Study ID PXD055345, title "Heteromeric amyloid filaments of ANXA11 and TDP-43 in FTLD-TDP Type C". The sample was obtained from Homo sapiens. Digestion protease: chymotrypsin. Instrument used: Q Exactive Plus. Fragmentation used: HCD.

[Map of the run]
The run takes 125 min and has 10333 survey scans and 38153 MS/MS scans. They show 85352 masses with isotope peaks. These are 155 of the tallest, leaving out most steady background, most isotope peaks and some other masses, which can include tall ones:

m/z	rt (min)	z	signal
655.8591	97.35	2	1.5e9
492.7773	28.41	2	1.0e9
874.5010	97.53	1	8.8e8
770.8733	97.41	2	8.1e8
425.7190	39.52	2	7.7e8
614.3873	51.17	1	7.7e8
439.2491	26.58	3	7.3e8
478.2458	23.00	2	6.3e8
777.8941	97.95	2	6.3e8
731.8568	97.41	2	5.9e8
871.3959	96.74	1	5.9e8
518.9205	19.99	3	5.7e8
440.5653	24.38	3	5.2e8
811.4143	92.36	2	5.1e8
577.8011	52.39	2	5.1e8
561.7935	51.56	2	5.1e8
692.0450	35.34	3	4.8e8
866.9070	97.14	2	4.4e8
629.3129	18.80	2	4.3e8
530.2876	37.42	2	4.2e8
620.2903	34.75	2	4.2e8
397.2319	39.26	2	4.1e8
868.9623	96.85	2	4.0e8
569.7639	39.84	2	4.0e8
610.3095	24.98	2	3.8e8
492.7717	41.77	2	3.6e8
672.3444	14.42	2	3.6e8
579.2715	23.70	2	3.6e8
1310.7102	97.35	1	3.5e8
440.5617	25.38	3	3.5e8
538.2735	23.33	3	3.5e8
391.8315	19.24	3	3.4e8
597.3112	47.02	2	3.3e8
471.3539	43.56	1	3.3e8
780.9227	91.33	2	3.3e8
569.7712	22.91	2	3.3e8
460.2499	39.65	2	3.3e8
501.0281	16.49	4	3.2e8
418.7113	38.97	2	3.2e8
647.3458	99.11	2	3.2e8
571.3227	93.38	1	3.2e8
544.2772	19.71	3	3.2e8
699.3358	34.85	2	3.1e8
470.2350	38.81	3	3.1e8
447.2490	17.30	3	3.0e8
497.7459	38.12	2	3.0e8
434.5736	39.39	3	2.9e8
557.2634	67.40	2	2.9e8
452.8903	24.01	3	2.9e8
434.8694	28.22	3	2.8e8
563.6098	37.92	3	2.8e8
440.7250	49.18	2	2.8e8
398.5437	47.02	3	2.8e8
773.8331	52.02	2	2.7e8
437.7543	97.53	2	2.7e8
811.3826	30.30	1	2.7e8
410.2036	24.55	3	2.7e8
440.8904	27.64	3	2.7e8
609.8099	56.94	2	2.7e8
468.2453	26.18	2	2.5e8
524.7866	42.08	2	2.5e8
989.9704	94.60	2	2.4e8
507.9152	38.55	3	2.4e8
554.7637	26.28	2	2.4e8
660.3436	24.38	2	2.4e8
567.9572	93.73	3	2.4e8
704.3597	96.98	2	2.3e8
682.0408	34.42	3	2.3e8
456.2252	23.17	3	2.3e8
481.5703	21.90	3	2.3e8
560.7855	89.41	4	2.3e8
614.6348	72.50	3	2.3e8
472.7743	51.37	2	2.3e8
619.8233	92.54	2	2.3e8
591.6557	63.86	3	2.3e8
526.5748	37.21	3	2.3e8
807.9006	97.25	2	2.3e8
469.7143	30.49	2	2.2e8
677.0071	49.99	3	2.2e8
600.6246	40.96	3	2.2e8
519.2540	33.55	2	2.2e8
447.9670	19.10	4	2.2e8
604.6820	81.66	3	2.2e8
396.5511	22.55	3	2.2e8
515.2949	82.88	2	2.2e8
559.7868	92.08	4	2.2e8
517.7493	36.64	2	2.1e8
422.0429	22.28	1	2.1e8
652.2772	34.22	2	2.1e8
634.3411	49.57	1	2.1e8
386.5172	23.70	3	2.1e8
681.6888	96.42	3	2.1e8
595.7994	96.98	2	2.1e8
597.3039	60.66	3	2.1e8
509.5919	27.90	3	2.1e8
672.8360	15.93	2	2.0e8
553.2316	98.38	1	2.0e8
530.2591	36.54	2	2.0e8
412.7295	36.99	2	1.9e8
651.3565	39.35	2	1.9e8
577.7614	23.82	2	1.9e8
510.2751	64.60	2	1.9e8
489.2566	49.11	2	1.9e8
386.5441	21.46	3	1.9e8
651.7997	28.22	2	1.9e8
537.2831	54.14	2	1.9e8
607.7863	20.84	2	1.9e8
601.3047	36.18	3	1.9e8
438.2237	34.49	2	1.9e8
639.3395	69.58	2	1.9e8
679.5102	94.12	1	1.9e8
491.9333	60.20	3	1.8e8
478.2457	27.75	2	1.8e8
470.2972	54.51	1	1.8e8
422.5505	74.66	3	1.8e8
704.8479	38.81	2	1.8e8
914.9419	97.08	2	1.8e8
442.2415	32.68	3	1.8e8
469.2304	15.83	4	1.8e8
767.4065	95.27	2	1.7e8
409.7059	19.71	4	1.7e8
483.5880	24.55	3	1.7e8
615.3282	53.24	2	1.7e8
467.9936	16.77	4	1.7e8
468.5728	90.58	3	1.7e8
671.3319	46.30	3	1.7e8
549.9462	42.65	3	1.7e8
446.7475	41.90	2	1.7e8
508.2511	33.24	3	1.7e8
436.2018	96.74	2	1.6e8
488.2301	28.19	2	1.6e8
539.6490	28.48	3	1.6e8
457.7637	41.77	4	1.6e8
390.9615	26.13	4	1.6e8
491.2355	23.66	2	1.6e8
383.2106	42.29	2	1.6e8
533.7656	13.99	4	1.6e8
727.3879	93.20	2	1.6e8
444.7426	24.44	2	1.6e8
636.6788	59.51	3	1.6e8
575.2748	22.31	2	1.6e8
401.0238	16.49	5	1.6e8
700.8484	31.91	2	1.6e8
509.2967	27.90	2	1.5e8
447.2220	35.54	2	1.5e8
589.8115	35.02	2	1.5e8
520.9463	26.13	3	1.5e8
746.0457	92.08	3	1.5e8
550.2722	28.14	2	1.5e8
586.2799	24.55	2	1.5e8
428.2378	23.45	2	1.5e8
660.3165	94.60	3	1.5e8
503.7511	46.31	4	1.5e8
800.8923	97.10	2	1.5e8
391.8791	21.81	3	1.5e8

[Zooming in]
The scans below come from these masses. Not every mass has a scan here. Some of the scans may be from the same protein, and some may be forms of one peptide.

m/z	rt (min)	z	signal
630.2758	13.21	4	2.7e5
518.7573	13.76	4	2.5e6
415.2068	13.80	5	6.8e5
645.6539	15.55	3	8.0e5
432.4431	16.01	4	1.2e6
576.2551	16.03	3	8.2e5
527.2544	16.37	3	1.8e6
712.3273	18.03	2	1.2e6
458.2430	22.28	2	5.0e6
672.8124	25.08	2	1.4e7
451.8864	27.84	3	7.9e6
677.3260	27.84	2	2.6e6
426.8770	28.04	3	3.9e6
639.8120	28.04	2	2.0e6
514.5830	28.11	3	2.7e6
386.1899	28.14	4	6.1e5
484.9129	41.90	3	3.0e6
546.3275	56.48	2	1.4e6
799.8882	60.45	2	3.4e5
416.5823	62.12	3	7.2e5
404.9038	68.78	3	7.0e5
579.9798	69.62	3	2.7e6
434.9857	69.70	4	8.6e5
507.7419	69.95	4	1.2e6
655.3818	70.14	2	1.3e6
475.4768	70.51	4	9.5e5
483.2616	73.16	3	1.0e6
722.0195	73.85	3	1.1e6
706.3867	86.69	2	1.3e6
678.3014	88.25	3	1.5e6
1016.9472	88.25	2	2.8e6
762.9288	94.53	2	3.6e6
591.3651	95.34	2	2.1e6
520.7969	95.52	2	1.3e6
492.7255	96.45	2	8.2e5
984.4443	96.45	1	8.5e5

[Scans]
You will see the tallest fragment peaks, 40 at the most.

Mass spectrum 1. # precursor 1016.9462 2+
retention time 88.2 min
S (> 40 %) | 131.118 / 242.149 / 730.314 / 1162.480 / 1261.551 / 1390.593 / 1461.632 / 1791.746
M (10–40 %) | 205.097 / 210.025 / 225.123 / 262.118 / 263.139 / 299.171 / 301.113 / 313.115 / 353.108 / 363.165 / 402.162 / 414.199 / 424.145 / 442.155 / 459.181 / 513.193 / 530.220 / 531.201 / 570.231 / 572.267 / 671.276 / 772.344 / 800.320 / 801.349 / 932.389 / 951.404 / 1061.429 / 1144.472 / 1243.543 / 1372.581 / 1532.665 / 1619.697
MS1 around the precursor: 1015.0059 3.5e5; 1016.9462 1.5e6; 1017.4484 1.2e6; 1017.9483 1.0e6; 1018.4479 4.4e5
Possible peptides: {"IQGDSAAEVTEMAHTETGW": "high, 99%"}
Source protein: PHD finger protein 24 (PHF24, Q9UPV7)
Peak assignments: 205.097: y1, 225.123: b2-NH3, 242.149: b2, 262.118: y2, 299.171: b3, 301.113: int. QGD, 363.165: y3, 414.199: b4, 572.267: b6, 730.314: y6, 772.344: b8, 801.349: y7, 932.389: y8, 951.404: y18-H2O(2+), 1061.429: y9, 1144.472: y10-H2O, 1162.480: y10, 1243.543: y11-H2O, 1261.551: y11, 1372.581: y12-H2O, 1390.593: y12, 1461.632: y13, 1532.665: y14, 1619.697: y15, 1791.746: y17

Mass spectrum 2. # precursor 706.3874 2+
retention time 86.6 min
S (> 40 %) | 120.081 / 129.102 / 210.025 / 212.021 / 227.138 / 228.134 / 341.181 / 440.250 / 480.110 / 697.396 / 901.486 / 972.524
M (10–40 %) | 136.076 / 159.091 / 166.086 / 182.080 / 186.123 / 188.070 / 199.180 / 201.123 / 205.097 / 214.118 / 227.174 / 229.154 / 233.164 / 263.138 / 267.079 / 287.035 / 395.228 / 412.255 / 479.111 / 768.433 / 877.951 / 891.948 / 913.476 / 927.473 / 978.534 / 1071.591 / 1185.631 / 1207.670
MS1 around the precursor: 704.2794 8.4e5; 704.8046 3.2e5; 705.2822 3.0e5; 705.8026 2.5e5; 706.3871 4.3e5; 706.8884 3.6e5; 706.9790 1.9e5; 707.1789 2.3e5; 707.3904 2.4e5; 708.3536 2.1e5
Possible peptides: {"[Acetyl]-ALNVAPVRDTKW": "high, 99%"}
Source protein: Muscleblind-like protein 2 (MBNL2, Q5VZF2)
Peak assignments: 159.091: Imm-W, 186.123: int. NV-CO, 205.097: y1, 214.118: int. NV, 227.138: b2, 228.134: int. LN, 341.181: b3, 412.255: a4, 440.250: b4, 697.396: int. PVRDTK, 901.486: y7, 972.524: y8, 978.534: b9, 1071.591: y9, 1185.631: y10, 1207.670: b11

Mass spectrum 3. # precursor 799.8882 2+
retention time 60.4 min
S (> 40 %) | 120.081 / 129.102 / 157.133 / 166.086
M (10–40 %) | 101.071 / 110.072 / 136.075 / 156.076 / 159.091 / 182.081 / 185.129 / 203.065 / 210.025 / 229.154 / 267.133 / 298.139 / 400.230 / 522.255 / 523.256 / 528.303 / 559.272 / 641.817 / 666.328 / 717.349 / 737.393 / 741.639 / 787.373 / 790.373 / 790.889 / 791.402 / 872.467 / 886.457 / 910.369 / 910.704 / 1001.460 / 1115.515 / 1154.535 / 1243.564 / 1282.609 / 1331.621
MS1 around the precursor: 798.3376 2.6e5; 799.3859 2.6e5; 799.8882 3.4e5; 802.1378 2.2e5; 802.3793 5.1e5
Possible peptides: {"DSIKDEDRTSLATF via the M+1 peak": "fairly high, 90%"}
Source protein: WD repeat and FYVE domain-containing protein 1 (WDFY1, Q8IWB7)
Peak assignments: 120.081: Imm-F, 166.086: y1, 203.065: b2, 267.133: y2, 298.139: b3-H2O, 559.272: b5, 641.817: y11(2+), 666.328: b12(2+), 790.373: precursor-H2O(2+), 790.889: precursor-NH3(2+), 1154.535: y10, 1243.564: b11-NH3, 1282.609: y11, 1331.621: b12

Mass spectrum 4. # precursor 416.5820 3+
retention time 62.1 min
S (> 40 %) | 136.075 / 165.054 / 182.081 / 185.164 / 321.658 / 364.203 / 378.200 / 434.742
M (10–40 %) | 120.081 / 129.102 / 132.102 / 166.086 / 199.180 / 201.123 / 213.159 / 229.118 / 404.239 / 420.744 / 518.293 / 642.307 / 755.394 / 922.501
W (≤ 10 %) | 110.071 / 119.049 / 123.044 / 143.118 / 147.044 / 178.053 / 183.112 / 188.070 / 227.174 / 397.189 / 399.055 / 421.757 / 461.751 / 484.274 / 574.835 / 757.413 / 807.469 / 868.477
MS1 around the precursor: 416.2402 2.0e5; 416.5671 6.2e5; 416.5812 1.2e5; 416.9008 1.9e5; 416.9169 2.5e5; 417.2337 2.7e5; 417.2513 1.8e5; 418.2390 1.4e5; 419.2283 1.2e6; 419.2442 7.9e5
Possible peptides: {"VLLDTANKKVF": "high, 99%"}
Source protein: Asparagine synthetase [glutamine-hydrolyzing] (ASNS, P08243)
Peak assignments: 120.081: Imm-F, 166.086: y1, 185.164: a2, 213.159: b2, 404.239: y7(2+), 461.751: y8(2+), 518.293: y9(2+), 574.835: y10(2+), 807.469: y7, 922.501: y8

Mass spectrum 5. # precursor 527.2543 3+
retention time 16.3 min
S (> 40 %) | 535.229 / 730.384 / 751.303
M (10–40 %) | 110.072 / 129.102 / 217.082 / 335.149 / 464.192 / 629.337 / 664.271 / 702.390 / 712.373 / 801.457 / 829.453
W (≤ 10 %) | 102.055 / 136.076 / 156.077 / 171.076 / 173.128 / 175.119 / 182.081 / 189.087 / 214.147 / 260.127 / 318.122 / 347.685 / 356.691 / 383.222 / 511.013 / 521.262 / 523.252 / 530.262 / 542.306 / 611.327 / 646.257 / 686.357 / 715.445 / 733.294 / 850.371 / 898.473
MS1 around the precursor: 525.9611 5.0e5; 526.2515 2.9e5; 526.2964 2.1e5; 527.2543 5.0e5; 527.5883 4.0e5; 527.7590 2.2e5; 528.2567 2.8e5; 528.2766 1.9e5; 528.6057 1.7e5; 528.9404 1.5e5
Possible peptides: {"LARGSGSTVSEAEC[Carbamidomethyl]R": "high, 99%"}
Source protein: PHD finger protein 24 (PHF24, Q9UPV7)
Peak assignments: 102.055: Imm-E, 171.076: int. ST-H2O, 175.119: y1, 189.087: int. ST, 217.082: int. SE, 318.122: y2-NH3, 335.149: y2, 356.691: b8-H2O(2+), 464.192: y3, 535.229: y4, 542.306: b6, 611.327: b7-H2O, 629.337: b7, 646.257: y5-H2O, 664.271: y5, 702.390: a8, 712.373: b8-H2O, 730.384: b8, 733.294: y6-H2O, 751.303: y6, 801.457: a9, 829.453: b9, 850.371: y7, 898.473: b10-H2O

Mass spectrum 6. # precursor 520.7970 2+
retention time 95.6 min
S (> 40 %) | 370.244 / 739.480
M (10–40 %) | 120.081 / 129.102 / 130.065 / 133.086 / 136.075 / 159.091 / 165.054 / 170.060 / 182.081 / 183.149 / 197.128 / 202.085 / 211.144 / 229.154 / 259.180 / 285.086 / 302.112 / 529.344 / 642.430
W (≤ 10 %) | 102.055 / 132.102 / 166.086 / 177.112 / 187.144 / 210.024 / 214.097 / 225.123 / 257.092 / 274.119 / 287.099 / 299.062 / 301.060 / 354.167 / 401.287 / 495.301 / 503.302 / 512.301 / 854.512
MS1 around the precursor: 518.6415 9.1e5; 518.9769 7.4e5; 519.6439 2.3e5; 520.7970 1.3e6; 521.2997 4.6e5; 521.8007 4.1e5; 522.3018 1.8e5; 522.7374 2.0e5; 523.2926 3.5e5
Possible peptides: {"WDPIQRLL": "high, 99%"}
Source protein: WD repeat and FYVE domain-containing protein 1 (WDFY1, Q8IWB7)
Peak assignments: 132.102: y1, 159.091: Imm-W, 183.149: int. PI-CO, 211.144: int. PI, 274.119: a2, 302.112: b2, 370.244: y6(2+), 401.287: y3, 495.301: int. PIQR, 529.344: y4, 642.430: y5, 739.480: y6, 854.512: y7

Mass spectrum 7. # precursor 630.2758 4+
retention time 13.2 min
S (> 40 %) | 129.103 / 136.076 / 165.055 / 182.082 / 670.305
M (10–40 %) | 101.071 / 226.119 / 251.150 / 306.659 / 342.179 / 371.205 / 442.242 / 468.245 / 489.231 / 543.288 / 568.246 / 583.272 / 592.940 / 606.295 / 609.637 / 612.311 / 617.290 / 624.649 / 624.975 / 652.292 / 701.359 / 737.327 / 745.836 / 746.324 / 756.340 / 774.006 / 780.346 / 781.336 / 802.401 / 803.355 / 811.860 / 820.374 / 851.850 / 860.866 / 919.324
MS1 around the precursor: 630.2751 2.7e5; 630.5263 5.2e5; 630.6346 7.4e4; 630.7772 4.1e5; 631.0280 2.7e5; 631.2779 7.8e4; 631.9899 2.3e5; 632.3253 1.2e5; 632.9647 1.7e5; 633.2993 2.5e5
Possible peptides: {"KNQATSATSEKDNDDDQSDKGTY": "high, 99%"}
Source protein: Centrosomal protein of 170 kDa (CEP170, Q5SW79)
Peak assignments: 101.071: Imm-Q, 136.076: Imm-Y, 182.082: y1, 226.119: b2-NH3, 306.659: b6-H2O(2+), 342.179: b7-H2O(2+), 371.205: b3, 442.242: b4, 468.245: y4, 543.288: b5, 583.272: y5, 612.311: b6-H2O, 652.292: y6-H2O, 670.305: y6, 701.359: b7, 737.327: b14-NH3(2+), 745.836: b14(2+), 780.346: y7-H2O, 781.336: y7-NH3, 802.401: b8, 803.355: b15(2+), 860.866: b16(2+)

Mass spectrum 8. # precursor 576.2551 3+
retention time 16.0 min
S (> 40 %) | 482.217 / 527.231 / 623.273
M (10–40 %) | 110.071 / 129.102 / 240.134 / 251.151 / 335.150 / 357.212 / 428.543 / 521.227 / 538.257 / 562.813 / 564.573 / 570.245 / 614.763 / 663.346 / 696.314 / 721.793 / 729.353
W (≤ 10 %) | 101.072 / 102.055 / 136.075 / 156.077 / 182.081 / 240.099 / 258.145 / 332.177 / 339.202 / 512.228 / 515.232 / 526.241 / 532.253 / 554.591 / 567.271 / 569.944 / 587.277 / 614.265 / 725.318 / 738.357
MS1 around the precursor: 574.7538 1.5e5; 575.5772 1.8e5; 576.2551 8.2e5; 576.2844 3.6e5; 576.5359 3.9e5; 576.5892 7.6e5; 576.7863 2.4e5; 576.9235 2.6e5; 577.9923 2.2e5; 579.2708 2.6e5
Possible peptides: {"QRGNC[Carbamidomethyl]ARGETDC[Carbamidomethyl]RF": "low, 60%", "none of these": "low, 40%"}
Source protein: Muscleblind-like protein 2 (MBNL2, Q5VZF2), if the peptide is right
Peak assignments: 101.072: a1, 102.055: Imm-E, 335.150: b6-H2O(2+), 482.217: y3, 512.228: y8-NH3(2+), 515.232: b9(2+), 570.245: precursor-H2O(3+), 614.265: b11-H2O(2+), 614.763: b11-NH3(2+), 623.273: b11(2+), 721.793: y12(2+)

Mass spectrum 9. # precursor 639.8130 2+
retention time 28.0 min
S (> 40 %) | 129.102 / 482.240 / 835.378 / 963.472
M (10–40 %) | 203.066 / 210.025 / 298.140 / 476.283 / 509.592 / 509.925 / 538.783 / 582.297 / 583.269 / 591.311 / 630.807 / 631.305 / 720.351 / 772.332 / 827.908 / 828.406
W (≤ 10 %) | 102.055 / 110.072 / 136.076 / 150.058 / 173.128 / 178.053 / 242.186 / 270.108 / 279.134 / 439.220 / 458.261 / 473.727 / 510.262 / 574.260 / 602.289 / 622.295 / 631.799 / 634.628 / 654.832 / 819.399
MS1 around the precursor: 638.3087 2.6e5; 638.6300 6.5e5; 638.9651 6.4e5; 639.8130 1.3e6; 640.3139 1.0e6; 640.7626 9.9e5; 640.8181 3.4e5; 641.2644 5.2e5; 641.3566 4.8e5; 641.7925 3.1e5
Possible peptides: {"DSIKDEDRTSL": "high, 99%"}
Source protein: WD repeat and FYVE domain-containing protein 1 (WDFY1, Q8IWB7)
Peak assignments: 102.055: Imm-E, 203.066: b2, 242.186: int. IK, 298.140: b3-H2O, 473.727: y8-NH3(2+), 476.283: y4, 482.240: y8(2+), 538.783: y9(2+), 574.260: b10(2+), 582.297: y10(2+), 591.311: y5, 630.807: precursor-H2O(2+), 631.305: precursor-H2O(2+) iso1, 720.351: y6, 835.378: y7, 963.472: y8

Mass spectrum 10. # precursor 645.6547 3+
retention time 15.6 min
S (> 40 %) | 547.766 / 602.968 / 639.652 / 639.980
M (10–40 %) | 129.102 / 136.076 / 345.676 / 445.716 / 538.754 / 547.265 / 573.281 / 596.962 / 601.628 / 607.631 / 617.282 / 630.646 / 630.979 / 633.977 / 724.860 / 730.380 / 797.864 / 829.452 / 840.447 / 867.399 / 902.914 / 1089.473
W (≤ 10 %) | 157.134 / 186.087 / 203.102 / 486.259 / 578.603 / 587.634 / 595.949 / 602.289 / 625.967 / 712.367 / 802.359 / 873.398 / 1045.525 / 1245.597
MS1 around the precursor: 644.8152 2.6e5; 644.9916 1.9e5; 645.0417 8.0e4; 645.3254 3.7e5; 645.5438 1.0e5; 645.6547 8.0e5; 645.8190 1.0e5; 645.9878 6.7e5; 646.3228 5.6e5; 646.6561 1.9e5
Possible peptides: {"LARGSGSTVSEAEC[Carbamidomethyl]RRAQ": "fairly high, 90%"}
Source protein: PHD finger protein 24 (PHF24, Q9UPV7)
Peak assignments: 157.134: a2, 345.676: y5(2+), 445.716: y7(2+), 639.652: precursor-H2O(3+), 639.980: precursor-NH3(3+), 712.367: b8-H2O, 730.380: b8, 797.864: y15(2+), 802.359: y6-NH3, 829.452: b9, 867.399: y16-NH3(2+), 873.398: y7-NH3, 902.914: y17-NH3(2+), 1045.525: b11, 1089.473: y9-NH3, 1245.597: b13

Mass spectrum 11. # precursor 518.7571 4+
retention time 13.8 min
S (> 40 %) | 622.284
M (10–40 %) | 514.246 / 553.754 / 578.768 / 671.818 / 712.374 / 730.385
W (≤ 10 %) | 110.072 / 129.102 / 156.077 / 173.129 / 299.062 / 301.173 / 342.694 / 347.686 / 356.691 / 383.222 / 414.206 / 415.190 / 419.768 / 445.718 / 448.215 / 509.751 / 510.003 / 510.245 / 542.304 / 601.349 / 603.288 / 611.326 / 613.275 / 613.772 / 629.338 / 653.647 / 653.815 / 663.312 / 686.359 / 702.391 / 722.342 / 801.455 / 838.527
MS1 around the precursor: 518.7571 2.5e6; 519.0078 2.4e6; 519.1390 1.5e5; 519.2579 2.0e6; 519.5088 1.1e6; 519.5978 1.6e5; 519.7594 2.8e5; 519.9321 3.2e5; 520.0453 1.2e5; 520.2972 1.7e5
Compared with scan 10, the neutral mass is about 137.06 Da heavier. Recurring here: scan 10's b8. Shifted by that mass, divided by the ion's charge: scan 10's y5(2+) to 414.206 (y6(2+) here), y7(2+) to 514.246 (y8(2+) here).
Possible peptides: {"LARGSGSTVSEAEC[Carbamidomethyl]RRAQH": "high, 99%"}
Source protein: PHD finger protein 24 (PHF24, Q9UPV7)
Peak assignments: 110.072: Imm-H, 156.077: y1, 356.691: b8-H2O(2+), 414.206: y6(2+), 415.190: y10(3+), 448.215: y11(3+), 514.246: y8(2+), 542.304: b6, 578.768: y9(2+), 611.326: b7-H2O, 613.275: y10-H2O(2+), 613.772: y10-NH3(2+), 622.284: y10(2+), 629.338: b7, 653.647: y18(3+), 671.818: y11(2+), 702.391: a8, 712.374: b8-H2O, 722.342: y12(2+), 730.385: b8

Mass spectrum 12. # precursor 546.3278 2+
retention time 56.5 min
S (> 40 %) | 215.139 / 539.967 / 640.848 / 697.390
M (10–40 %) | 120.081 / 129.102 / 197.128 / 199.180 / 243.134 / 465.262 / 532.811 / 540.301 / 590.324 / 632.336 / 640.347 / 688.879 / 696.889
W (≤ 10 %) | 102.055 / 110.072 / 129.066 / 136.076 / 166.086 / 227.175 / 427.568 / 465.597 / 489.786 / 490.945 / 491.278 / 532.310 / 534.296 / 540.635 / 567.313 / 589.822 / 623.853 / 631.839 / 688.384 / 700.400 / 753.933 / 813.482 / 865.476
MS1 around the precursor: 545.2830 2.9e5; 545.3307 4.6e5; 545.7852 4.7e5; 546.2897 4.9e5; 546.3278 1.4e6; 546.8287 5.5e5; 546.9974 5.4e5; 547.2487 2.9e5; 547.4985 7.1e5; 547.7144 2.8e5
Possible peptides: {"LLDKSKQLF": "medium, 65%", "none of these": "very low, 35%"}
Source protein: Protein SCAI (SCAI, Q8N9R8), if the peptide is right
Peak assignments: 120.081: Imm-F, 166.086: y1, 199.180: a2, 227.175: b2, 489.786: y8(2+), 540.301: b5-NH3, 813.482: b7, 865.476: y7

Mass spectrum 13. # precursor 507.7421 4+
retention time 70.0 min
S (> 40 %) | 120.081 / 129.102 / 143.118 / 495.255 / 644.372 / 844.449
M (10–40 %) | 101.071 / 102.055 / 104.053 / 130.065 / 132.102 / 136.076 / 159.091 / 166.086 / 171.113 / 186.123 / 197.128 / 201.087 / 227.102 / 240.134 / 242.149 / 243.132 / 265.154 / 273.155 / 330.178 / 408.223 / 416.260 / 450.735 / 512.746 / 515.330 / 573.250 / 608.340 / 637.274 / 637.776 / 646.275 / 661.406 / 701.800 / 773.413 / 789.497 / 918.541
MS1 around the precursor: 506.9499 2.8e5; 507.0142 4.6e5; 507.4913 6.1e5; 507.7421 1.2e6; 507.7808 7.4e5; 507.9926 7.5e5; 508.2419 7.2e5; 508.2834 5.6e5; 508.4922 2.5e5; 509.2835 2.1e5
Possible peptides: {"QKC[Carbamidomethyl]EKNGWMEQISGKGF via the M+1 peak": "fairly high, 90%"}
Source protein: Heterochromatin protein 1-binding protein 3 (HP1BP3, Q5SSJ5)
Peak assignments: 101.071: a1, 102.055: Imm-E, 104.053: Imm-M, 120.081: b2-H2O(2+), 159.091: Imm-W, 166.086: y1, 240.134: b2-NH3, 273.155: int. SGK, 330.178: int. SGKG, 408.223: y4, 495.255: y5, 573.250: b9-NH3(2+), 608.340: y6, 637.274: b10-H2O(2+), 637.776: b10-H2O(2+) iso1, 646.275: b10(2+), 701.800: b11-NH3(2+)

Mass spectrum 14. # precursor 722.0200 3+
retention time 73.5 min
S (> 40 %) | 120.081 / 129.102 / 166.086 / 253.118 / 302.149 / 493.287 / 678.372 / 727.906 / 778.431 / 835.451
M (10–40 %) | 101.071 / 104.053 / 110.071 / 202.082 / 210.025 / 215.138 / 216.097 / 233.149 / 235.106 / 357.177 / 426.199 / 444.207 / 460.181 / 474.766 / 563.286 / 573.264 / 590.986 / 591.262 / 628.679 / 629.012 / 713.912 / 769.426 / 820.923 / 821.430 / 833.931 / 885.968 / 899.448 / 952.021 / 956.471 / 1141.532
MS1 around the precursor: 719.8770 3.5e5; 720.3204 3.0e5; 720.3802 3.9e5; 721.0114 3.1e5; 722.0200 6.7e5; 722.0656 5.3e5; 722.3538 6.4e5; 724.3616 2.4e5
Possible peptides: {"KQVHPDTGISSKAM[Oxidation]GIMNSF": "fairly high, 85%", "none of these": "very low, 15%"}
Source protein: Histone H2B type 1-D (H2BC5, P58876) (or a close relative)
Peak assignments: 101.071: Imm-Q, 104.053: Imm-M, 110.071: Imm-H, 120.081: b2-H2O(2+), 166.086: y1, 235.106: y2-H2O, 253.118: y2, 493.287: b4, 833.931: b16(2+), 899.448: b17(2+), 956.471: b18(2+)

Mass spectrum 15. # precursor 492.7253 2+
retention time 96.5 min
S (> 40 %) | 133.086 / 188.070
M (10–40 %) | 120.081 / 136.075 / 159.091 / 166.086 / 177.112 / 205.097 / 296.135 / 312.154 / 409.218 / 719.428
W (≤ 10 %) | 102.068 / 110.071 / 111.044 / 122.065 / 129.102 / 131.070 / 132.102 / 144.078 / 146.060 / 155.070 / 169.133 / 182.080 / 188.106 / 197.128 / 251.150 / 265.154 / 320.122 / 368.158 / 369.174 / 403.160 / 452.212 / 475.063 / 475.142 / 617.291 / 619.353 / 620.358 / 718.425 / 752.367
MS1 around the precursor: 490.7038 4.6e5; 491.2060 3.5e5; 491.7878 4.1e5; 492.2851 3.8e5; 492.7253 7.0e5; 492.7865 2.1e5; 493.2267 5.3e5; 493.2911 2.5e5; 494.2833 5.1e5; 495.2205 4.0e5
Possible peptides: {"PVDFTGYW": "high, 98%"}
Source protein: Retinol-binding protein 1 (RBP1, P09455)
Peak assignments: 120.081: Imm-F, 136.075: Imm-Y, 159.091: Imm-W, 169.133: a2, 197.128: b2, 205.097: y1, 312.154: b3, 368.158: y2, 617.291: b6

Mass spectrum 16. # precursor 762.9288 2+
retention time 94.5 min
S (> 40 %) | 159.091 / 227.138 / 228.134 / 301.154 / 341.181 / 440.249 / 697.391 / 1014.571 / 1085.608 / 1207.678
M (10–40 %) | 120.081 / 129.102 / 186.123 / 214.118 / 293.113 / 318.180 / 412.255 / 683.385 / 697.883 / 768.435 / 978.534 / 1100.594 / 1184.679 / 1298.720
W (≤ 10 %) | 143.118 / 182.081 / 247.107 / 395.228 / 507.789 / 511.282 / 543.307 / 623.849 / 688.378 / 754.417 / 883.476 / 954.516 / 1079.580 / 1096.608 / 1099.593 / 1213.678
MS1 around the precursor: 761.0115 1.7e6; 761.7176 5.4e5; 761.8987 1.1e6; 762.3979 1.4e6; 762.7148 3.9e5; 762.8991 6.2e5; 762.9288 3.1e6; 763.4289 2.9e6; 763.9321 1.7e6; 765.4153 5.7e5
Relative to scan 2, this peptide measures about 113.08 Da heavier. Recurring here: that scan's b2, b3, b4, b9 and b11. Shifted by that mass: scan 2's y1 to 318.180 (y2 here), y7 to 1014.571 (y8 here), y8 to 1085.608 (y9 here), y9 to 1184.679 (y10 here), y10 to 1298.720 (y11 here).
Possible peptides: {"[Acetyl]-ALNVAPVRDTKWL": "high, 99%"}
Source protein: Muscleblind-like protein 2 (MBNL2, Q5VZF2)
Peak assignments: 159.091: Imm-W, 186.123: int. NV-CO, 214.118: int. NV, 227.138: b2, 228.134: int. LN, 318.180: y2, 341.181: b3, 412.255: a4, 440.249: b4, 507.789: y8(2+), 511.282: b5, 543.307: y9(2+), 688.378: b12-H2O(2+), 754.417: precursor-NH3(2+), 978.534: b9, 1014.571: y8, 1079.580: b10, 1085.608: y9, 1184.679: y10, 1207.678: b11, 1298.720: y11

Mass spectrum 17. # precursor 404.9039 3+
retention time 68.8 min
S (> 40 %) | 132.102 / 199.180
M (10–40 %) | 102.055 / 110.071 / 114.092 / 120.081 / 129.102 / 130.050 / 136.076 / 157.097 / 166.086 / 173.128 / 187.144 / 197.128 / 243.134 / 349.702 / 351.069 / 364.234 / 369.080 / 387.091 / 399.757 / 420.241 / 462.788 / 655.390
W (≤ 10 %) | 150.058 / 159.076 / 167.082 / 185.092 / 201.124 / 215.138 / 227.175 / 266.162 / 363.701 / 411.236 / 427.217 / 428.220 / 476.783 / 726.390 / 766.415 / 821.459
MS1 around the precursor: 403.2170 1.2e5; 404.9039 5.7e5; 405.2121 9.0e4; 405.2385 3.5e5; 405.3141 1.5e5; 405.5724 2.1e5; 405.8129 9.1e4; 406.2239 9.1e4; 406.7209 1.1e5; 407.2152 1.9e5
Possible peptides: {"IIHKYPSLEL": "high, 99%"}
Source protein: Heterochromatin protein 1-binding protein 3 (HP1BP3, Q5SSJ5)
Peak assignments: 102.055: Imm-E, 110.071: Imm-H, 114.092: y1-H2O, 132.102: y1, 136.076: Imm-Y, 157.097: int. PS-CO, 167.082: int. PS-H2O, 173.128: int. SL-CO, 185.092: int. PS, 199.180: a2, 201.124: int. SL, 227.175: b2, 243.134: y2-H2O, 266.162: int. HK, 364.234: b3, 411.236: b7-H2O(2+), 420.241: b7(2+), 427.217: int. PSLE, 476.783: b8(2+), 655.390: b5, 821.459: b7-H2O

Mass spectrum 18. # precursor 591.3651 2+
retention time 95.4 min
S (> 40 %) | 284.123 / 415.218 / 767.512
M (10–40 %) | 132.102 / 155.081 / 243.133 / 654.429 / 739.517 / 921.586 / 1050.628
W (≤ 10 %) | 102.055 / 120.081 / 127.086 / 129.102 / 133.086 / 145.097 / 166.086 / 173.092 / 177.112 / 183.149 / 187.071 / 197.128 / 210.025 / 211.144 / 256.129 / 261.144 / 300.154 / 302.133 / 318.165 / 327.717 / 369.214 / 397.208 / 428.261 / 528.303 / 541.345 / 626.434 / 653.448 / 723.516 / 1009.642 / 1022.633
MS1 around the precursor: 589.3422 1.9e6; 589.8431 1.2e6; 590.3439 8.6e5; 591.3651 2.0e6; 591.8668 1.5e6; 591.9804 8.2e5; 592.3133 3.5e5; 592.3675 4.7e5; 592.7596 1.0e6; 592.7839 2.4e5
Possible peptides: {"TAVRLLLPGEL": "high, 99%"}
Source protein: Histone H2B type 1-D (H2BC5, P58876) (or a close relative)
Peak assignments: 102.055: Imm-E, 132.102: y1, 145.097: a2, 155.081: b2-H2O, 173.092: b2, 183.149: int. LP-CO, 187.071: int. GE, 211.144: int. LP, 243.133: y2-H2O, 261.144: y2, 284.123: int. PGE, 300.154: y3-H2O, 318.165: y3, 327.717: b6(2+), 397.208: y4-H2O, 415.218: y4, 428.261: b4, 528.303: y5, 541.345: b5, 626.434: a6, 654.429: b6, 739.517: a7, 767.512: b7, 921.586: b9, 1009.642: y9, 1022.633: a10, 1050.628: b10

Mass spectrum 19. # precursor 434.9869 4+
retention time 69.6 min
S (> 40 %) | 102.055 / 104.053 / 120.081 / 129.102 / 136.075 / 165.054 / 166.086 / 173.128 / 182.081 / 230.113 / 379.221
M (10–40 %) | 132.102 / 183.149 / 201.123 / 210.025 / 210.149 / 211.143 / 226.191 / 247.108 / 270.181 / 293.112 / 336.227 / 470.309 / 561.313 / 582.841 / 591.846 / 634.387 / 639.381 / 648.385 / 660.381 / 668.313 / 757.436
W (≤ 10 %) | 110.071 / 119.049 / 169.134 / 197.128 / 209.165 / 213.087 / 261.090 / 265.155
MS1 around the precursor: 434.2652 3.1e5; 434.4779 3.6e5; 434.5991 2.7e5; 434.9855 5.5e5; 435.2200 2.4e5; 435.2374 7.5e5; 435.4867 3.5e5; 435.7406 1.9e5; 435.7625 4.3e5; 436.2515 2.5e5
Possible peptides: {"KKSGEKPLLGGSLMEY": "fairly high, 90%"}
Source protein: Heterochromatin protein 1-binding protein 3 (HP1BP3, Q5SSJ5)
Peak assignments: 102.055: Imm-E, 104.053: Imm-M, 129.102: b2(2+), 136.075: Imm-Y, 182.081: y1, 293.112: y2-H2O, 582.841: b12-H2O(2+), 591.846: b12(2+), 639.381: b13-H2O(2+), 648.385: b13(2+)

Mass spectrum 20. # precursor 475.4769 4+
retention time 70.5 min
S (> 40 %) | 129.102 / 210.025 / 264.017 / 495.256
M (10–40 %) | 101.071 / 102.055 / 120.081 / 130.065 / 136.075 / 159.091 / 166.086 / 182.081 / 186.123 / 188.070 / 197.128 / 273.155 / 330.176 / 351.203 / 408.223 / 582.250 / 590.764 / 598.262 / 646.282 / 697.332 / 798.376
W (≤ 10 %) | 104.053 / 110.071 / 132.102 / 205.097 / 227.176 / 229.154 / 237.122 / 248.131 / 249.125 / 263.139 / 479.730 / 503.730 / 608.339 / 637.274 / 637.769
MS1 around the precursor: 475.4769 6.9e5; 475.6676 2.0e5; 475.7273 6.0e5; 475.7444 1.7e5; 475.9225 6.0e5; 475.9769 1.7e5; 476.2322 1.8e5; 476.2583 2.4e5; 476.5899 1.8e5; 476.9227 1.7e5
Possible peptides: {"KC[Carbamidomethyl]EKNGWMEQISGKGF": "fairly high, 90%"}
Source protein: Heterochromatin protein 1-binding protein 3 (HP1BP3, Q5SSJ5)
Peak assignments: 101.071: Imm-Q, 102.055: Imm-E, 104.053: Imm-M, 120.081: Imm-F, 159.091: Imm-W, 166.086: y1, 205.097: y2-H2O, 248.131: y5(2+), 273.155: int. SGK, 330.176: int. SGKG, 351.203: y3, 408.223: y4, 495.256: y5, 582.250: b9(2+), 608.339: y6, 637.274: b10-H2O(2+), 637.769: b10-NH3(2+), 646.282: b10(2+)

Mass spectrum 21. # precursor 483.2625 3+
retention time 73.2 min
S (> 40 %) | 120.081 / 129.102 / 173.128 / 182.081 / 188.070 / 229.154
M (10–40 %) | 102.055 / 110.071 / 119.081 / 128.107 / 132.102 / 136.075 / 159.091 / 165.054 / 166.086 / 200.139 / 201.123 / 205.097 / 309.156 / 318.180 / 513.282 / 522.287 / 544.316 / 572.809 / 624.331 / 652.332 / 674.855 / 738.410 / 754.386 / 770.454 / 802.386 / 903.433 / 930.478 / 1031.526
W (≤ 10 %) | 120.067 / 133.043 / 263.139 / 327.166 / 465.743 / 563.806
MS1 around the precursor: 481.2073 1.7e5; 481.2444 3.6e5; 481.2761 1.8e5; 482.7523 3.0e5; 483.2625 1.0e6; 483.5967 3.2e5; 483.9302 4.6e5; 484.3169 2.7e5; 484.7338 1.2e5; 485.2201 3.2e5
Possible peptides: {"VTC[Carbamidomethyl]GTDRIVKIW": "high, 99%"}
Source protein: WD repeat and FYVE domain-containing protein 1 (WDFY1, Q8IWB7)
Peak assignments: 133.043: Imm-C(cam), 159.091: Imm-W, 173.128: a2, 201.123: b2, 205.097: y1, 318.180: y2, 544.316: y9(2+), 624.331: y10(2+), 674.855: y11(2+), 903.433: b8

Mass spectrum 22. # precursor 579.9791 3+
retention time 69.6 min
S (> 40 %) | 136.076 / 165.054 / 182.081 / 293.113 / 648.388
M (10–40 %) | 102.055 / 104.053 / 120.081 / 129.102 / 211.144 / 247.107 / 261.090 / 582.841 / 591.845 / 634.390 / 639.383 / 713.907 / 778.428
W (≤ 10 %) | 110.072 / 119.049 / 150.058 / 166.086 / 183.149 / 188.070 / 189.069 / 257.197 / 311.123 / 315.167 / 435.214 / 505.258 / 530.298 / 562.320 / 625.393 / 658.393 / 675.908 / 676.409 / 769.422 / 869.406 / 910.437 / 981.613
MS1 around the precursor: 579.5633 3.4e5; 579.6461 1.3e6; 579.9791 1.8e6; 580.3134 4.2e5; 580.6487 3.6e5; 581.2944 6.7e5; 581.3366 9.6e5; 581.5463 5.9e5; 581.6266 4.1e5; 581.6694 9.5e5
Possible peptides: {"KKSGEKPLLGGSLMEY via the M+1 peak": "high, 99%"}
Source protein: Heterochromatin protein 1-binding protein 3 (HP1BP3, Q5SSJ5)
Peak assignments: 102.055: Imm-E, 104.053: Imm-M, 129.102: b2(2+), 136.076: Imm-Y, 182.081: y1, 183.149: int. PL-CO, 211.144: int. PL, 257.197: b2, 261.090: int. ME, 293.113: y2-H2O, 311.123: y2, 315.167: int. GEK, 530.298: b5, 582.841: b12-H2O(2+), 591.845: b12(2+), 639.383: b13-H2O(2+), 648.388: b13(2+), 658.393: b6, 713.907: b14(2+), 769.422: b15-H2O(2+), 778.428: b15(2+), 869.406: y8, 981.613: b9

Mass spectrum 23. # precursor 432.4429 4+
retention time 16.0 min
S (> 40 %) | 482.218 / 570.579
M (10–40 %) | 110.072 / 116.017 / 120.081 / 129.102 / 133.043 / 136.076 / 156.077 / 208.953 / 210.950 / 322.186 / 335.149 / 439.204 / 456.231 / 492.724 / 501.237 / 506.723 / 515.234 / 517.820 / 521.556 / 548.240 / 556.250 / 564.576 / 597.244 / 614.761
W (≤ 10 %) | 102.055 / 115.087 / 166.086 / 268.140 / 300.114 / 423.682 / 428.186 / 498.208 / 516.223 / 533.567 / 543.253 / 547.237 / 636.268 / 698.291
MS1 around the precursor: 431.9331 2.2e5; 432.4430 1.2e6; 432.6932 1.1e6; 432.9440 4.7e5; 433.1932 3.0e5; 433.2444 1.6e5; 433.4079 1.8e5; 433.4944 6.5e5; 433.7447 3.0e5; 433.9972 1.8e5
Possible peptides: {"QRGNC[Carbamidomethyl]ARGETDC[Carbamidomethyl]RF": "high, 99%"}
Source protein: Muscleblind-like protein 2 (MBNL2, Q5VZF2)
Peak assignments: 102.055: Imm-E, 120.081: Imm-F, 133.043: Imm-C(cam), 166.086: y1, 268.140: b2-NH3, 322.186: y2, 335.149: b6-H2O(2+), 428.186: precursor-NH3(4+), 439.204: b4-NH3, 456.231: b4, 482.218: y3, 506.723: b9-NH3(2+), 515.234: b9(2+), 533.567: y13(3+), 556.250: y9(2+), 597.244: y4, 614.761: b11-NH3(2+), 636.268: y10(2+), 698.291: y5

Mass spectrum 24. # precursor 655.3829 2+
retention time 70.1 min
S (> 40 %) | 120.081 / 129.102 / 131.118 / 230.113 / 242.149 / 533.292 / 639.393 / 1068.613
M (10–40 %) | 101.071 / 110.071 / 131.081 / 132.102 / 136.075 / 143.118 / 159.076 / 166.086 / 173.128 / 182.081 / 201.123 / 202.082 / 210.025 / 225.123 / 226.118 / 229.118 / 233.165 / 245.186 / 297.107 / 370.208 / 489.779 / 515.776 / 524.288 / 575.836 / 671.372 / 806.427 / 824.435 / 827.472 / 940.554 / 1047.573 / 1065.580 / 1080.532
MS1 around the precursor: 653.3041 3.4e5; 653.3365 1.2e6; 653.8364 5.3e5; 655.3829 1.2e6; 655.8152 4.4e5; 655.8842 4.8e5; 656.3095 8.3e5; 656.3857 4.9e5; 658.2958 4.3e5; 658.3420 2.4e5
Possible peptides: {"LQQLRPQNSLL": "high, 99%"}
Source protein: PHD finger protein 24 (PHF24, Q9UPV7)
Peak assignments: 101.071: Imm-Q, 132.102: y1, 173.128: int. SL-CO, 201.123: int. SL, 202.082: int. NS, 225.123: b2-NH3, 226.118: int. PQ, 242.149: b2, 245.186: y2, 370.208: b3, 489.779: b8(2+), 524.288: b9-H2O(2+), 533.292: b9(2+), 639.393: b5, 671.372: y6, 827.472: y7, 940.554: y8, 1047.573: b9-H2O, 1065.580: b9, 1068.613: y9

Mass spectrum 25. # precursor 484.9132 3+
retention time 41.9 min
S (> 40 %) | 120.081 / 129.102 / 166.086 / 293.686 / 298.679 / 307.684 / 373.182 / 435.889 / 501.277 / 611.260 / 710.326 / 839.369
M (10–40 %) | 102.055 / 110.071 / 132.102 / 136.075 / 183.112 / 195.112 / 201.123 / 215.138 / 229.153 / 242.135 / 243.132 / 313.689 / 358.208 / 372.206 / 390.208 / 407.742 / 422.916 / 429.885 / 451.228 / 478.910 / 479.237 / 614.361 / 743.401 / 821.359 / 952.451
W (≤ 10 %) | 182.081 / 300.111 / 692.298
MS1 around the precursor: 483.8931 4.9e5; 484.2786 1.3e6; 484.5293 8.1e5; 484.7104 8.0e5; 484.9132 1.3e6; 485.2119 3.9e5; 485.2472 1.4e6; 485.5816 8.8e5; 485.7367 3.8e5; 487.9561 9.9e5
Possible peptides: {"RTDKLEVC[Carbamidomethyl]REF": "high, 99%"}
Source protein: Muscleblind-like protein 2 (MBNL2, Q5VZF2)
Peak assignments: 102.055: Imm-E, 120.081: Imm-F, 166.086: y1, 215.138: int. LE-CO, 242.135: b4-H2O(2+), 243.132: int. LE, 298.679: b5-H2O(2+), 307.684: b5(2+), 372.206: b6(2+), 373.182: b3, 451.228: y3, 478.910: precursor-H2O(3+), 479.237: precursor-NH3(3+), 501.277: b4, 611.260: y4, 614.361: b5, 710.326: y5, 743.401: b6, 821.359: y6-H2O, 839.369: y6, 952.451: y7

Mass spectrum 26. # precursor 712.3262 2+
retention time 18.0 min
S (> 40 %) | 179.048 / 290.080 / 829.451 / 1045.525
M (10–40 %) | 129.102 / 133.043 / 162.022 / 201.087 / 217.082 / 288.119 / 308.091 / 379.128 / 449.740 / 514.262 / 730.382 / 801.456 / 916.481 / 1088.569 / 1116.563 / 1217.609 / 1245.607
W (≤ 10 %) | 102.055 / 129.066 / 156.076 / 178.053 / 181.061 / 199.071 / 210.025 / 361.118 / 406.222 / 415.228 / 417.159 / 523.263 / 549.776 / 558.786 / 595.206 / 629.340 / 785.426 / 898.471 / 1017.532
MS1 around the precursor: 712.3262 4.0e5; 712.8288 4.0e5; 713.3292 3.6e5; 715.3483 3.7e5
Against scan 5, the neutral mass is about 156.10 Da lighter. Shared peaks include that scan's b7, b8 and b9. Shifted by that mass: scan 5's y2 to 179.048 (y1 here), y3 to 308.091 (y2 here), y4 to 379.128 (y3 here), y6 to 595.206 (y5 here).
Possible peptides: {"LARGSGSTVSEAEC[Carbamidomethyl]": "high, 99%"}
Source protein: PHD finger protein 24 (PHF24, Q9UPV7)
Peak assignments: 102.055: Imm-E, 133.043: Imm-C(cam), 179.048: y1, 199.071: int. SE-H2O, 201.087: int. EA, 217.082: int. SE, 288.119: int. SEA, 290.080: y2-H2O, 308.091: y2, 361.118: y3-H2O, 379.128: y3, 406.222: b9-H2O(2+), 415.228: b9(2+), 417.159: int. SEAE, 449.740: b10-H2O(2+), 514.262: b11-H2O(2+), 523.263: b11(2+), 549.776: b12-H2O(2+), 558.786: b12(2+), 595.206: y5, 629.340: b7, 730.382: b8, 801.456: a9, 829.451: b9, 898.471: b10-H2O, 916.481: b10, 1017.532: a11, 1045.525: b11, 1088.569: a12, 1116.563: b12, 1217.609: a13, 1245.607: b13

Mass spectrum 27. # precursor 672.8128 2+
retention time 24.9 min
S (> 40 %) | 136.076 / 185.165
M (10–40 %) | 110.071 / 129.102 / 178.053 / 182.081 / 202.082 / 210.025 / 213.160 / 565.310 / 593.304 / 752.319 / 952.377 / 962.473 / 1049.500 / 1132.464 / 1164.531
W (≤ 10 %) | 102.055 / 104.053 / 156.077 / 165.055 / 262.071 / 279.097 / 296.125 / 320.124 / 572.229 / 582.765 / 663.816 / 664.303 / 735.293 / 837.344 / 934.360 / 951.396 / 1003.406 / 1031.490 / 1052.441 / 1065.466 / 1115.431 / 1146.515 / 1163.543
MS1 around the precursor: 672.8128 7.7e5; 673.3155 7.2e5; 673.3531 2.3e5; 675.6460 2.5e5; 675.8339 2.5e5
Possible peptides: {"VLENHPGTNSNY": "high, 99%"}
Source protein: Heterochromatin protein 1-binding protein 3 (HP1BP3, Q5SSJ5)
Peak assignments: 102.055: Imm-E, 110.071: Imm-H, 136.076: Imm-Y, 182.081: y1, 185.165: a2, 202.082: int. NS, 213.160: b2, 279.097: y2-NH3, 296.125: y2, 565.310: a5, 593.304: b5, 664.303: precursor-NH3(2+), 735.293: y7-NH3, 752.319: y7, 962.473: b9, 1031.490: b10-H2O, 1049.500: b10, 1115.431: y10-NH3, 1132.464: y10, 1146.515: b11-NH3, 1163.543: b11

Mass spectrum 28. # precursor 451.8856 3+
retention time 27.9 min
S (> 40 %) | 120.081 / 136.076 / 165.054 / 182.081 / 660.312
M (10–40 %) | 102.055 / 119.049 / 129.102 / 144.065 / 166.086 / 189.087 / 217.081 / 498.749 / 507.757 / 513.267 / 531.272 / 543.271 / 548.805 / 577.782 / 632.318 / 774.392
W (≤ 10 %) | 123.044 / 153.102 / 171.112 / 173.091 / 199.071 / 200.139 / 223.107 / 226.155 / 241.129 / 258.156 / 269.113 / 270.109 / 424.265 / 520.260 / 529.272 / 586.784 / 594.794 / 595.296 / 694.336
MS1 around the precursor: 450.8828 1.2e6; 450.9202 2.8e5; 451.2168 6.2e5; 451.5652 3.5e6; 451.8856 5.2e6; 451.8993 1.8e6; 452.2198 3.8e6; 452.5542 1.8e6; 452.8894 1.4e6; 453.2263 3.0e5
Possible peptides: {"TRLC[Carbamidomethyl]EPKEASY": "high, 99%"}
Source protein: Heterochromatin protein 1-binding protein 3 (HP1BP3, Q5SSJ5)
Peak assignments: 102.055: Imm-E, 136.076: Imm-Y, 182.081: y1, 226.155: int. PK, 241.129: b2-NH3, 258.156: b2, 269.113: y2, 498.749: b8-H2O(2+), 507.757: b8(2+), 513.267: b4-H2O, 531.272: b4, 543.271: b9(2+), 577.782: b10-H2O(2+), 586.784: b10(2+), 632.318: a5, 660.312: b5, 694.336: y6

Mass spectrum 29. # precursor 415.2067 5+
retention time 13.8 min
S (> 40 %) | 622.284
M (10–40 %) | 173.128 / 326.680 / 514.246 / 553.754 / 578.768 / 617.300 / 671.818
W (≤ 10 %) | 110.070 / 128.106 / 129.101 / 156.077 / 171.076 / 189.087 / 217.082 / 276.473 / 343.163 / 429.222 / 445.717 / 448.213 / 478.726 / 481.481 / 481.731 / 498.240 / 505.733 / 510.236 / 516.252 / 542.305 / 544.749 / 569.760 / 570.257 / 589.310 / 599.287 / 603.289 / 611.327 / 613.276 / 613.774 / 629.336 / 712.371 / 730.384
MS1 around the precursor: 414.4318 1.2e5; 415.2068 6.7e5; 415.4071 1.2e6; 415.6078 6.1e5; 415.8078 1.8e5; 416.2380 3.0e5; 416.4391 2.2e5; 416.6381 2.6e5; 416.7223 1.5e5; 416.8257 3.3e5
Same neutral mass as scan 11, at another charge and at about the same time. Shared peaks include scan 11's b7, b8, y1, y8(2+), y9(2+), y10(2+), y11(2+) and y11(3+).
Possible peptides: {"LARGSGSTVSEAEC[Carbamidomethyl]RRAQH": "high, 99%"}
Source protein: PHD finger protein 24 (PHF24, Q9UPV7)
Peak assignments: 110.070: Imm-H, 156.077: y1, 171.076: int. ST-H2O, 189.087: int. ST, 217.082: int. SE, 276.473: y6(3+), 343.163: y8(3+), 448.213: y11(3+), 478.726: y7(2+), 505.733: y8-NH3(2+), 514.246: y8(2+), 542.305: b6, 569.760: y9-H2O(2+), 570.257: y9-NH3(2+), 578.768: y9(2+), 611.327: b7-H2O, 613.276: y10-H2O(2+), 613.774: y10-NH3(2+), 622.284: y10(2+), 629.336: b7, 671.818: y11(2+), 712.371: b8-H2O, 730.384: b8

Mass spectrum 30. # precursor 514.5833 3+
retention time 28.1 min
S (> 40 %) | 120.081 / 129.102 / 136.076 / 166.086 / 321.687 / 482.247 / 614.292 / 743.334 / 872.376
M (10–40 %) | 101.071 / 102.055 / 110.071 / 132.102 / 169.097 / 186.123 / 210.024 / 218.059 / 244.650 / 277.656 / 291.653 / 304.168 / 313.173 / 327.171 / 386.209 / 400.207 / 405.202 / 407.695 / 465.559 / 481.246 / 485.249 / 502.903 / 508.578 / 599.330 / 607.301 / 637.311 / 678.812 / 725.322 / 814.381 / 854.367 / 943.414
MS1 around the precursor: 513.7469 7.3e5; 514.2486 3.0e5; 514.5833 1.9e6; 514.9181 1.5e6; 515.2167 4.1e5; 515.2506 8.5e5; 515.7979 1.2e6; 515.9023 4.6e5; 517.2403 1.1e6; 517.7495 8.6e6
Possible peptides: {"GKREQAEEERYF": "high, 99%"}
Source protein: ATPase inhibitor, mitochondrial (ATP5IF1, Q9UII2)
Peak assignments: 101.071: Imm-Q, 102.055: Imm-E, 120.081: Imm-F, 136.076: Imm-Y, 166.086: y1, 169.097: b2-NH3, 186.123: b2, 291.653: b5-NH3(2+), 327.171: b6-NH3(2+), 400.207: b7(2+), 485.249: y3, 508.578: precursor-H2O(3+), 599.330: b5, 607.301: b10(2+), 614.292: y4, 678.812: y10(2+), 725.322: y5-H2O, 743.334: y5, 854.367: y6-H2O, 872.376: y6, 943.414: y7

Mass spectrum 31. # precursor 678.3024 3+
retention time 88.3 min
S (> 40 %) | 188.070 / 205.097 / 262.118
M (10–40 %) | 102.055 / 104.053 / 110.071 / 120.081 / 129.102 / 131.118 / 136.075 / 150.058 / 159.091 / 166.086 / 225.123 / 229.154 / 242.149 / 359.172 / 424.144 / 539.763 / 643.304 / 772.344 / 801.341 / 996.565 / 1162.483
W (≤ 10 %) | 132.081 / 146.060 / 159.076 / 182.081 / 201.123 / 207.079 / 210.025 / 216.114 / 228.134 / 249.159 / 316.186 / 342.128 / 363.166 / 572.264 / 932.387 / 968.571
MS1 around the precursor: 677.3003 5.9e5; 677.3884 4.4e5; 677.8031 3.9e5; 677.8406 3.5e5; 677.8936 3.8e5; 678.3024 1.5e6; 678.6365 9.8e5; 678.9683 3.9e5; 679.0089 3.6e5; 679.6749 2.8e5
Same neutral mass as scan 1, at another charge and at about the same time. Shared peaks include scan 1's b6, b8, y1, y2, y3, y7, y8 and y10.
Possible peptides: {"IQGDSAAEVTEMAHTETGW": "high, 99%"}
Source protein: PHD finger protein 24 (PHF24, Q9UPV7)
Peak assignments: 102.055: Imm-E, 104.053: Imm-M, 110.071: Imm-H, 159.076: int. SA, 159.091: Imm-W, 201.123: int. VT, 205.097: y1, 225.123: b2-NH3, 242.149: b2, 262.118: y2, 363.166: y3, 572.264: b6, 643.304: b7, 772.344: b8, 801.341: y7, 932.387: y8, 1162.483: y10

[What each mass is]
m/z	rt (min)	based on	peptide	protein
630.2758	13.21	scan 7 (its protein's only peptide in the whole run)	KNQATSATSEKDNDDDQSDKGTY	CEP170 (rests on one peptide)
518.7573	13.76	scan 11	LARGSGSTVSEAEC[Carbamidomethyl]RRAQH	PHF24
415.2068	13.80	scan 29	LARGSGSTVSEAEC[Carbamidomethyl]RRAQH	PHF24
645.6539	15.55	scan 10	LARGSGSTVSEAEC[Carbamidomethyl]RRAQ	PHF24
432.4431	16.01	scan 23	QRGNC[Carbamidomethyl]ARGETDC[Carbamidomethyl]RF	MBNL2
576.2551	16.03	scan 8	QRGNC[Carbamidomethyl]ARGETDC[Carbamidomethyl]RF (uncertain)	MBNL2, if the peptide is right
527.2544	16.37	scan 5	LARGSGSTVSEAEC[Carbamidomethyl]R	PHF24
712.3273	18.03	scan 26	LARGSGSTVSEAEC[Carbamidomethyl]	PHF24
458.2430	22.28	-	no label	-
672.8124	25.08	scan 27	VLENHPGTNSNY	HP1BP3
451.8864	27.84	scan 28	TRLC[Carbamidomethyl]EPKEASY	HP1BP3
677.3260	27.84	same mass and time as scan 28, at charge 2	TRLC[Carbamidomethyl]EPKEASY	HP1BP3
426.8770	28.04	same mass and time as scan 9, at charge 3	DSIKDEDRTSL	WDFY1
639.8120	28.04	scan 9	DSIKDEDRTSL	WDFY1
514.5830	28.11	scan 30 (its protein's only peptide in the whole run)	GKREQAEEERYF	ATP5IF1 (rests on one peptide)
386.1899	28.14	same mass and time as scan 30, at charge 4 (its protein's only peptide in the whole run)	GKREQAEEERYF	ATP5IF1 (rests on one peptide)
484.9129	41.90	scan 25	RTDKLEVC[Carbamidomethyl]REF	MBNL2
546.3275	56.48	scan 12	LLDKSKQLF (uncertain)	SCAI, if the peptide is right
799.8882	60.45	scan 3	DSIKDEDRTSLATF via the M+1 peak	WDFY1
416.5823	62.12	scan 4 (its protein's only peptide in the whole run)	VLLDTANKKVF	ASNS (rests on one peptide)
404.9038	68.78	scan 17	IIHKYPSLEL	HP1BP3
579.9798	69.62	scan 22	KKSGEKPLLGGSLMEY via the M+1 peak	HP1BP3
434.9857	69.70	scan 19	KKSGEKPLLGGSLMEY	HP1BP3
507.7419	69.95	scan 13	QKC[Carbamidomethyl]EKNGWMEQISGKGF via the M+1 peak	HP1BP3
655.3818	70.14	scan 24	LQQLRPQNSLL	PHF24
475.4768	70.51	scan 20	KC[Carbamidomethyl]EKNGWMEQISGKGF	HP1BP3
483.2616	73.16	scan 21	VTC[Carbamidomethyl]GTDRIVKIW	WDFY1
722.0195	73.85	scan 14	KQVHPDTGISSKAM[Oxidation]GIMNSF	H2BC5 (or a close relative)
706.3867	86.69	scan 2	[Acetyl]-ALNVAPVRDTKW	MBNL2
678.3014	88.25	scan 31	IQGDSAAEVTEMAHTETGW	PHF24
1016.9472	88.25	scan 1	IQGDSAAEVTEMAHTETGW	PHF24
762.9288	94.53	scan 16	[Acetyl]-ALNVAPVRDTKWL	MBNL2
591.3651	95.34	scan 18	TAVRLLLPGEL	H2BC5 (or a close relative)
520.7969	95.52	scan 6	WDPIQRLL	WDFY1
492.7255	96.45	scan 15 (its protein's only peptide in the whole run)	PVDFTGYW	RBP1 (rests on one peptide)
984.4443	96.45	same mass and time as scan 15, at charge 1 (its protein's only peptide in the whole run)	PVDFTGYW	RBP1 (rests on one peptide)

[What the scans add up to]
- Scans 1, 5, 10, 11, 24, 26, 29 and 31: 6 peptides of PHD finger protein 24 (PHF24, Q9UPV7). These scans cover residues 165-183, 277-287 and 303-321 of its 400 residues.
- Scans 2, 16, 23 and 25: 4 peptides of Muscleblind-like protein 2 (MBNL2, Q5VZF2). These scans cover residues 2-14 and 175-199 of its 373 residues. Scan 8 may belong here too.
- Scans 3, 6, 9 and 21: 4 peptides of WD repeat and FYVE domain-containing protein 1 (WDFY1, Q8IWB7). These scans cover residues 207-214, 349-362 and 382-393 of its 410 residues.
- Scans 13, 17, 19, 20, 22, 27 and 28: 6 peptides of Heterochromatin protein 1-binding protein 3 (HP1BP3, Q5SSJ5). These scans cover residues 187-196, 268-278, 329-344, 368-379 and 389-405 of its 553 residues.
- Scans 14 and 18: 2 peptides of Histone H2B type 1-D (H2BC5, P58876). These scans cover residues 47-66 and 97-107 of its 126 residues. Each could also come from a close relative.